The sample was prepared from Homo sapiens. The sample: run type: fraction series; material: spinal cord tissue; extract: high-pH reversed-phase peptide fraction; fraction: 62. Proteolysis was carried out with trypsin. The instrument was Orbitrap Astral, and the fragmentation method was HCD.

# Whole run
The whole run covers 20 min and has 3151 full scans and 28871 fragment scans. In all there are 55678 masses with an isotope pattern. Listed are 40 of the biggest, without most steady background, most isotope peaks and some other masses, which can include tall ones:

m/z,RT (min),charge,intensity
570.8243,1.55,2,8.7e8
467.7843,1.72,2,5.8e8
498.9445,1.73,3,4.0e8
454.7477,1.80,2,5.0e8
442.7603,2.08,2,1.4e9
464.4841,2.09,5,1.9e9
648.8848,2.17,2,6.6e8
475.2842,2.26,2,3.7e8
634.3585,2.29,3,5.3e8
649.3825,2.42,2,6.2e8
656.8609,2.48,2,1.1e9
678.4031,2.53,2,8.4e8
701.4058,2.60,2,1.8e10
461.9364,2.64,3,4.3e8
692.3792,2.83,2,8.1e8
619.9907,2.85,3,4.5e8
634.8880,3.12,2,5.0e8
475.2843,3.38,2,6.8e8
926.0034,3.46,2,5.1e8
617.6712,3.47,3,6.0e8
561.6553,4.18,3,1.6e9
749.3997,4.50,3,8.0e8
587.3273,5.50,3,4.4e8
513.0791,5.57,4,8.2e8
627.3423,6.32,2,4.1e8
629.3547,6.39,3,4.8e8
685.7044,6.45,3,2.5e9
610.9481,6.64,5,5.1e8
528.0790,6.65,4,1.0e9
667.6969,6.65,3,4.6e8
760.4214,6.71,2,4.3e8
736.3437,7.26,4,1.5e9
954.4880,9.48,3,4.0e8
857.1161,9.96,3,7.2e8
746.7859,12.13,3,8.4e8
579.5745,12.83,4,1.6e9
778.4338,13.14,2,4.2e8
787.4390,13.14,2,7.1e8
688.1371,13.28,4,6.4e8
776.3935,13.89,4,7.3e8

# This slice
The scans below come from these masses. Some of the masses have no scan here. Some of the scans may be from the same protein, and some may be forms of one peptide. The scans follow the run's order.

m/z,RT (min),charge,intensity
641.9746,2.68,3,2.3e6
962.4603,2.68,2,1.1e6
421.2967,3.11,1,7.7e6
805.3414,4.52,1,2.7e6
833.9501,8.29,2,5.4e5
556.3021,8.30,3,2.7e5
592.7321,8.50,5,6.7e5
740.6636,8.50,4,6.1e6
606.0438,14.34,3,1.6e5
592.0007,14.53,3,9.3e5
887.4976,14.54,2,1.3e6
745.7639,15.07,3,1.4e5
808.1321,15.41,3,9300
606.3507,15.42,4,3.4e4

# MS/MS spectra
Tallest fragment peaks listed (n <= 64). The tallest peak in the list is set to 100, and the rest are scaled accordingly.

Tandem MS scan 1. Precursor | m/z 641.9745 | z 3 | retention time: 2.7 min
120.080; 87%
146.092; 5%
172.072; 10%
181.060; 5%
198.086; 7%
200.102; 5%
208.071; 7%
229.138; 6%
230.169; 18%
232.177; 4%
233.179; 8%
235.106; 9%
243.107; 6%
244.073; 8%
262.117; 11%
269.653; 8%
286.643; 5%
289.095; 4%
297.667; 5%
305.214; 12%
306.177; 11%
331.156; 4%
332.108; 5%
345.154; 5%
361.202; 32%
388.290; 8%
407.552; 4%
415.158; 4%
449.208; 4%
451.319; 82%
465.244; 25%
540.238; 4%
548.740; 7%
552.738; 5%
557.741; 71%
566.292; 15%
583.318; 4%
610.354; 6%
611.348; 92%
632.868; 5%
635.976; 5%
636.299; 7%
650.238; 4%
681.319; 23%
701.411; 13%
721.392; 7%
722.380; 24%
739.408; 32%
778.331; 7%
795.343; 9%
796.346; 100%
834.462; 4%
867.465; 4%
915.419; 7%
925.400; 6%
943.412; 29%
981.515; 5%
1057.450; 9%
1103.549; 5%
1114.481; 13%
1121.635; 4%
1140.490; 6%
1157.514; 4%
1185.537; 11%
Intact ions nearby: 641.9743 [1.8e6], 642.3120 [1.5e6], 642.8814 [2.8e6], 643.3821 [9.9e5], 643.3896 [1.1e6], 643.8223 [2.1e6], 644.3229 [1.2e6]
Interpreted peaks:
* 451.319 = y1
* 611.348 = y2
* 306.177 = y2++
* 739.408 = y3
* 867.465 = y5
* 981.515 = y6
* 465.244 = b1
* 566.292 = b2
* 681.319 = b3
* 796.346 = b4
* 943.412 = b5
* 1057.450 = b6
* 1114.481 = b7
* 297.667 = y2-NH3++
* 721.392 = y3-H2O
* 722.380 = y3-NH3
* 778.331 = b4-H2O
* 925.400 = b5-H2O
* 915.419 = a5
* 635.976 = parent-H2O+++
* 636.299 = parent-NH3+++
* 172.072 = NG internal
* 200.102 = AQ internal
* 243.107 = NGA internal
* 262.117 = FN internal
* 289.095 = QC[Carbamidomethyl] internal
* 332.108 = TDD internal
* 120.080 = immonium F
* 305.214 = tag ion
Sequence: [TMTpro]-C[Carbamidomethyl]TDDFNGAQC[Carbamidomethyl]K[TMTpro], 99%
Protein: 26S proteasome regulatory subunit 6A (PSMC3, P17980)

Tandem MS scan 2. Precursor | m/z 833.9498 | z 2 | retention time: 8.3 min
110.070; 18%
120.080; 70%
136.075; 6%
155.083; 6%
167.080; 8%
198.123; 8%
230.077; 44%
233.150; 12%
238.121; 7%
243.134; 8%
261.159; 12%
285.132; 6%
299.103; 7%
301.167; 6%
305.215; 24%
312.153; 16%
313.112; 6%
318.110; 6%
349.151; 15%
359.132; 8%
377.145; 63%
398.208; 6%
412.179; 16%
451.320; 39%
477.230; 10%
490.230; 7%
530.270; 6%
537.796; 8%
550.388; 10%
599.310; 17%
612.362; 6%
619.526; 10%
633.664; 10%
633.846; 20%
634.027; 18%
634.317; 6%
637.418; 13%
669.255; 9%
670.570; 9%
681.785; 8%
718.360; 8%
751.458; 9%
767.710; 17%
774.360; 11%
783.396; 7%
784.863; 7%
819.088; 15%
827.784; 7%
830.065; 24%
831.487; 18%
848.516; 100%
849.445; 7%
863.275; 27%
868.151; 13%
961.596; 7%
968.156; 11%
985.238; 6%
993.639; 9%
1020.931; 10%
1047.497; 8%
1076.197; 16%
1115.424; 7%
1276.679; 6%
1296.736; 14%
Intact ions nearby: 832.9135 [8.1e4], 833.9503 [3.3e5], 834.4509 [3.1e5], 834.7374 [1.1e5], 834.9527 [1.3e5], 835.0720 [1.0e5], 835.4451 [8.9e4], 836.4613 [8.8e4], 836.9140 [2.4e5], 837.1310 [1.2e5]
Interpreted peaks:
* 451.320 = y1
* 550.388 = y2
* 637.418 = y3
* 751.458 = y4
* 848.516 = y5
* 961.596 = y6
* 230.077 = b2
* 377.145 = b3
* 490.230 = b4
* 831.487 = y5-NH3
* 359.132 = b3-H2O
* 349.151 = a3
* 243.134 = IE internal
* 261.159 = FI internal
* 477.230 = FIES internal
* 120.080 = immonium F
* 305.215 = tag ion
Sequence: NDFIESLPNSVK[TMTpro], 99%
Protein: Nucleosome assembly protein 1-like 5 (NAP1L5, Q96NT1)

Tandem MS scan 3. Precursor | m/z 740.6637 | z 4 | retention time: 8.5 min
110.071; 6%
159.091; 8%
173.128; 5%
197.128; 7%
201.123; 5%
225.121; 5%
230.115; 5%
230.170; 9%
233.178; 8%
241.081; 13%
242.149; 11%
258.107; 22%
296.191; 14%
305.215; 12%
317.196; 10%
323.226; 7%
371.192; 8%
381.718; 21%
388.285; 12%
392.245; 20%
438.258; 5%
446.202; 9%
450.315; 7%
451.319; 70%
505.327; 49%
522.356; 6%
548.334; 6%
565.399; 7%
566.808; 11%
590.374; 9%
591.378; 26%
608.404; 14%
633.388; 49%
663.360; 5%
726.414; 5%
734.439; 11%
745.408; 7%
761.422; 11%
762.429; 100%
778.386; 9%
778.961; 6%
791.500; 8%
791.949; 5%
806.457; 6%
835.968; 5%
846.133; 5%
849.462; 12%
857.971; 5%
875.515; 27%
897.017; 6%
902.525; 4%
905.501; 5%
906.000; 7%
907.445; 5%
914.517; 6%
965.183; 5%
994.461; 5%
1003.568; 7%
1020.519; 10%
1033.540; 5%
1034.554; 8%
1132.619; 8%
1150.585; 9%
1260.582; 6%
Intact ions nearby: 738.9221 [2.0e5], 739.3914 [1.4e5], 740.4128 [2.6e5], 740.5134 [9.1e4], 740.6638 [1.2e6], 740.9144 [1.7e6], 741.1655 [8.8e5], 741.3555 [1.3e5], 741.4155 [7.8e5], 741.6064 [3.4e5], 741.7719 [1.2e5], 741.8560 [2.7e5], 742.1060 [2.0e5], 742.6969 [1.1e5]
Interpreted peaks:
* 451.319 = y1
* 608.404 = y2
* 857.971 = y9++
* 914.517 = y10++
* 392.245 = b1
* 505.327 = b2
* 633.388 = b3
* 762.429 = b4
* 875.515 = b5
* 1003.568 = b6
* 1132.619 = b7
* 897.017 = b10++
* 591.378 = y2-NH3
* 296.191 = y2-NH3++
* 791.500 = y4-NH3
* 1150.585 = y7-NH3
* 791.949 = y8-NH3++
* 849.462 = y9-NH3++
* 906.000 = y10-NH3++
* 1034.554 = y12-NH3++
* 745.408 = b4-NH3
* 734.439 = a4
* 173.128 = SL-CO internal
* 201.123 = SL internal
* 230.115 = QE-CO internal
* 242.149 = IQ internal
* 258.107 = QE internal
* 371.192 = IQE internal
* 548.334 = DK[TMTpro] internal
* 663.360 = DK[TMTpro]D internal
* 778.386 = DK[TMTpro]DD internal
* 305.215 = tag ion
Sequence: [TMTpro]-SIQEIQELDK[TMTpro]DDESLR[Deamidated]K[TMTpro], 90%
Protein: Rho GDP-dissociation inhibitor 1 (ARHGDIA, P52565)

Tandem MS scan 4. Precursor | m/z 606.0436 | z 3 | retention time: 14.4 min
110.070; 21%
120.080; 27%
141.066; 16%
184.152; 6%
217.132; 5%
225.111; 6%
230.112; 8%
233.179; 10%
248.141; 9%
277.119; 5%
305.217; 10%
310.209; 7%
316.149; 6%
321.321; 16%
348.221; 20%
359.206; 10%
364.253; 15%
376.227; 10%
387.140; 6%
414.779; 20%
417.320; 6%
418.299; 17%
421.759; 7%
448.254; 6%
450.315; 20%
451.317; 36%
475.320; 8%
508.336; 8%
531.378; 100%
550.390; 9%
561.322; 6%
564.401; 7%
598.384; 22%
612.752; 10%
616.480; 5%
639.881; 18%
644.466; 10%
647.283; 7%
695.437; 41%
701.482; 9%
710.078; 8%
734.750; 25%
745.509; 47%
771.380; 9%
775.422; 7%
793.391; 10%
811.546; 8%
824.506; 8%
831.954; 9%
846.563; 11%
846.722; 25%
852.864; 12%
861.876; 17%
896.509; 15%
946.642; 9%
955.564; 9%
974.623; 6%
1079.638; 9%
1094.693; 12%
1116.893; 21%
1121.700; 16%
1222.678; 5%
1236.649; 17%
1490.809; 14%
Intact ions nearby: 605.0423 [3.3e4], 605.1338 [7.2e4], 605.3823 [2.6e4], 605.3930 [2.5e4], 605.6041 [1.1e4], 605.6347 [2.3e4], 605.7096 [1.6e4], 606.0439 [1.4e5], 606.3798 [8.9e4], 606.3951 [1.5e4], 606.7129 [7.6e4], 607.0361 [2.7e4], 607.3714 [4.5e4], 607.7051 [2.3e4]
Interpreted peaks:
* 451.317 = y1
* 598.384 = y2
* 695.437 = y3
* 348.221 = y3++
* 421.759 = y4++
* 418.299 = b1
* 531.378 = b2
* 644.466 = b3
* 745.509 = b4
* 846.563 = b5
* 974.623 = b6
* 1121.700 = b7
* 616.480 = a3
* 120.080 = immonium F
Sequence: [TMTpro]-LLLTTQFPFK[TMTpro], 99%
Protein: Origin recognition complex subunit 3 (ORC3, Q9UBD5)

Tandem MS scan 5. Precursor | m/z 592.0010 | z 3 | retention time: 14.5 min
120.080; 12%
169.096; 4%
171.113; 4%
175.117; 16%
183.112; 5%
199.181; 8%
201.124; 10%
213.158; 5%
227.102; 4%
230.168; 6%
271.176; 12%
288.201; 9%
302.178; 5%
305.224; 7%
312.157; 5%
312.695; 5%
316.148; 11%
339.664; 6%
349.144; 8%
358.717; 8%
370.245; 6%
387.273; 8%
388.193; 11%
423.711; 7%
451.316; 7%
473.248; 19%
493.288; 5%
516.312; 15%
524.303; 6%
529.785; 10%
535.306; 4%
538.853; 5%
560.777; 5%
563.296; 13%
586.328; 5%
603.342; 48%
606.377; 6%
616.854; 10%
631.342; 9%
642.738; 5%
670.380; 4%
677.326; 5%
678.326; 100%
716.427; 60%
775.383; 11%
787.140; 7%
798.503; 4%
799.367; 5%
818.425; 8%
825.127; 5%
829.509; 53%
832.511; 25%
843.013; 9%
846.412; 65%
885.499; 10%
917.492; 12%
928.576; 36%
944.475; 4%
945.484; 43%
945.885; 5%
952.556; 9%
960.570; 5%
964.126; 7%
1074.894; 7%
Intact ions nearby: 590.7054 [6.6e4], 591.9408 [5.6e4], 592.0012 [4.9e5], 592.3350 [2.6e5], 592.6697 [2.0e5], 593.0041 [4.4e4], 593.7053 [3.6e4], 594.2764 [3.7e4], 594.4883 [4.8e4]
Interpreted peaks:
* 175.117 = y1
* 288.201 = y2
* 387.273 = y3
* 516.312 = y4
* 603.342 = y5
* 302.178 = y5++
* 716.427 = y6
* 358.717 = y6++
* 829.509 = y7
* 928.576 = y8
* 563.296 = b2
* 678.326 = b3
* 775.383 = b4
* 846.412 = b5
* 945.484 = b6
* 271.176 = y2-NH3
* 370.245 = y3-NH3
* 535.306 = a2
* 917.492 = a6
* 586.328 = parent-NH3+++
* 169.096 = PA internal
* 171.113 = AV internal
* 183.112 = IS-H2O internal
* 201.124 = IS internal
* 213.158 = VL internal
* 316.148 = SEV internal
Sequence: [TMTpro]-EEDPAVLISEVLR, 99%
Protein: Mitochondrial fission regulator 1-like (MTFR1L, Q9H019)

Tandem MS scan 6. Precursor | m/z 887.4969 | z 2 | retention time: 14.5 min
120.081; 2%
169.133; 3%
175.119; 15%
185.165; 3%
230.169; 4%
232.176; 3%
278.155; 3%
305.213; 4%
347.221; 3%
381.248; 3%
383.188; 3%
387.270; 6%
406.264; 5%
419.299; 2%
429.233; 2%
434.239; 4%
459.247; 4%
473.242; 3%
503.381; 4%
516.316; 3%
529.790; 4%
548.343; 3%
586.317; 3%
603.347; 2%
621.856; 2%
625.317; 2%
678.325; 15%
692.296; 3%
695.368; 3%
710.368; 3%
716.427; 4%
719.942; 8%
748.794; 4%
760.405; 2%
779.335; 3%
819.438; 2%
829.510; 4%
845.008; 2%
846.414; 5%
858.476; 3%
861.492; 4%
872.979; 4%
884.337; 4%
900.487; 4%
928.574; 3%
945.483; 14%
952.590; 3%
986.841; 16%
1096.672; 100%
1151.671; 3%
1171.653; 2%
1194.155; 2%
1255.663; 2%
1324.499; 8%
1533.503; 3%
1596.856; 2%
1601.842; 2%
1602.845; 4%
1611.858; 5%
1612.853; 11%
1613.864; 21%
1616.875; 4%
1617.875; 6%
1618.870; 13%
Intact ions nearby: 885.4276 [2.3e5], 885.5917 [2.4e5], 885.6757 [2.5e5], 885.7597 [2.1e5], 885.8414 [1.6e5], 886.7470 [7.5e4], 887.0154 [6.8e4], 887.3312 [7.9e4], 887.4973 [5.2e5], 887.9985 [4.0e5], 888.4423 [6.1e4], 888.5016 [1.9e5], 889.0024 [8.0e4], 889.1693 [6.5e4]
The same neutral mass as scan 5, in a different charge state and at about the same time. The peaks in common include that scan's b6, y1, y3, y4, y5, y6, y7 and y8.
Interpreted peaks:
* 175.119 = y1
* 387.270 = y3
* 516.316 = y4
* 603.347 = y5
* 716.427 = y6
* 829.510 = y7
* 928.574 = y8
* 1096.672 = y10
* 678.325 = b3
* 846.414 = b5
* 945.483 = b6
* 1171.653 = b8
* 586.317 = y5-NH3
* 406.264 = a1
* 381.248 = PAVL internal
* 429.233 = ISEV internal
* 305.213 = tag ion
Sequence: [TMTpro]-EEDPAVLISEVLR, 99%
Protein: Mitochondrial fission regulator 1-like (MTFR1L, Q9H019)

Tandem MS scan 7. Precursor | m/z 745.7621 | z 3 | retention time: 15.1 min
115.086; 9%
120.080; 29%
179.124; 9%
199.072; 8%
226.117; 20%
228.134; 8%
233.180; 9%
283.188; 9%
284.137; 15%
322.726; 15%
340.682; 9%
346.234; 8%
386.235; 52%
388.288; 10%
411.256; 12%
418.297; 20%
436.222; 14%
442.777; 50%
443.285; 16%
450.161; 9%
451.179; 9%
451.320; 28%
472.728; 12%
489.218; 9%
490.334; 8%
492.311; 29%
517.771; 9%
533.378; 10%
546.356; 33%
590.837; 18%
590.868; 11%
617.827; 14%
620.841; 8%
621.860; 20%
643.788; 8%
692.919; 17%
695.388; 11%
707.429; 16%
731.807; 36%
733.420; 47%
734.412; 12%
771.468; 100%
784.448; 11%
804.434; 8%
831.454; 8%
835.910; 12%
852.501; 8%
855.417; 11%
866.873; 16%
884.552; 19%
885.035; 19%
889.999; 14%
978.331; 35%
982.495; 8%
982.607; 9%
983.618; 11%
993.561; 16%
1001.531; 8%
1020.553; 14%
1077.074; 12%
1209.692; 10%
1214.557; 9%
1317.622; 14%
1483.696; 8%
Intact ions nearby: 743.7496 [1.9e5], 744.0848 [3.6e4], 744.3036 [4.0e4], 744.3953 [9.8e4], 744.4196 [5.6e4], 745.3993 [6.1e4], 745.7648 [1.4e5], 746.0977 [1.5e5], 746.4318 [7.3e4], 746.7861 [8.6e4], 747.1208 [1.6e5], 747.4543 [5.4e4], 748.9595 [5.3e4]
Interpreted peaks:
* 451.320 = y1
* 733.420 = y5
* 993.561 = y7
* 418.297 = b1
* 546.356 = b3
* 771.468 = b5
* 884.552 = b6
* 983.618 = b7
* 617.827 = y9-H2O++
* 226.117 = AGP internal
* 120.080 = immonium F
Sequence: [TMTpro]-LAGPQLVQMFIGD[Dehydrated]GAK[TMTpro], 85%; or other, 15%
Protein: 26S proteasome regulatory subunit 6A (PSMC3, P17980)

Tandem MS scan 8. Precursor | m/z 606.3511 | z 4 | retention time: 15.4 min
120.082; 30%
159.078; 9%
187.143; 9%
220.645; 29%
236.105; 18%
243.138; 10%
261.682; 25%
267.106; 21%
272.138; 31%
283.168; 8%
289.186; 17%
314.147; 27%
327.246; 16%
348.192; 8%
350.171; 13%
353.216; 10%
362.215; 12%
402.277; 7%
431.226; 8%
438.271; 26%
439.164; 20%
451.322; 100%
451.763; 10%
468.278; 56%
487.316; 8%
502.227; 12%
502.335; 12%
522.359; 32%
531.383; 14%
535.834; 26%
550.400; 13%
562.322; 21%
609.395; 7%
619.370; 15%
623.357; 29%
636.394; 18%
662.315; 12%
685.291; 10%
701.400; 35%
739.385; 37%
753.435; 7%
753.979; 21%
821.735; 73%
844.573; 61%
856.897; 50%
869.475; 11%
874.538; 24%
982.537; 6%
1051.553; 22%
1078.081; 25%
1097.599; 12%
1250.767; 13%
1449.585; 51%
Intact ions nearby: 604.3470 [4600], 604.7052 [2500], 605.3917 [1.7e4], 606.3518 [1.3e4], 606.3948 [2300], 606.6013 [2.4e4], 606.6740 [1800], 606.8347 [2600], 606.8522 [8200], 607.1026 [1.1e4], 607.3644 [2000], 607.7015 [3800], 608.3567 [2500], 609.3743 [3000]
Interpreted peaks:
* 451.322 = y1
* 522.359 = y2
* 261.682 = y2++
* 609.395 = y3
* 701.400 = y11++
* 468.278 = b1
* 874.538 = b5
* 348.192 = TFV internal
* 431.226 = PVFS internal
* 120.082 = immonium F
Sequence: [TMTpro]-YPLPVFSTFVLTGSSAK[TMTpro], 90%
Protein: DENN domain-containing protein 4C (DENND4C, Q5VZ89)

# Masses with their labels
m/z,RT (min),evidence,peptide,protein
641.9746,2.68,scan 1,[TMTpro]-C[Carbamidomethyl]TDDFNGAQC[Carbamidomethyl]K[TMTpro],PSMC3
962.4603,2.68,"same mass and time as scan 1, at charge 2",[TMTpro]-C[Carbamidomethyl]TDDFNGAQC[Carbamidomethyl]K[TMTpro],PSMC3
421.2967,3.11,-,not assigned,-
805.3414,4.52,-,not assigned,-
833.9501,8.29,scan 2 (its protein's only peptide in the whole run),NDFIESLPNSVK[TMTpro],NAP1L5 (rests on one peptide)
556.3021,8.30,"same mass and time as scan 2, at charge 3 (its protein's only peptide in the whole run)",NDFIESLPNSVK[TMTpro],NAP1L5 (rests on one peptide)
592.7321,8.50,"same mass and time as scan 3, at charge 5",[TMTpro]-SIQEIQELDK[TMTpro]DDESLR[Deamidated]K[TMTpro],ARHGDIA
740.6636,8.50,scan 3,[TMTpro]-SIQEIQELDK[TMTpro]DDESLR[Deamidated]K[TMTpro],ARHGDIA
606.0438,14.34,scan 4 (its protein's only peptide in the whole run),[TMTpro]-LLLTTQFPFK[TMTpro],ORC3 (rests on one peptide)
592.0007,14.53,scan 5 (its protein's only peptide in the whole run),[TMTpro]-EEDPAVLISEVLR,MTFR1L (rests on one peptide)
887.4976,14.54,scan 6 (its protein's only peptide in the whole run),[TMTpro]-EEDPAVLISEVLR,MTFR1L (rests on one peptide)
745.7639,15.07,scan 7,[TMTpro]-LAGPQLVQMFIGD[Dehydrated]GAK[TMTpro],PSMC3
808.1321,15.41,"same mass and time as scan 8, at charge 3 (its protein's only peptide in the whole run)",[TMTpro]-YPLPVFSTFVLTGSSAK[TMTpro],DENND4C (rests on one peptide)
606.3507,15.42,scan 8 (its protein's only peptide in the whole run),[TMTpro]-YPLPVFSTFVLTGSSAK[TMTpro],DENND4C (rests on one peptide)

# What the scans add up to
- Scans 1 and 7: 2 peptides of 26S proteasome regulatory subunit 6A (PSMC3, P17980). These scans cover residues 251-266 and 387-397 of its 439 residues.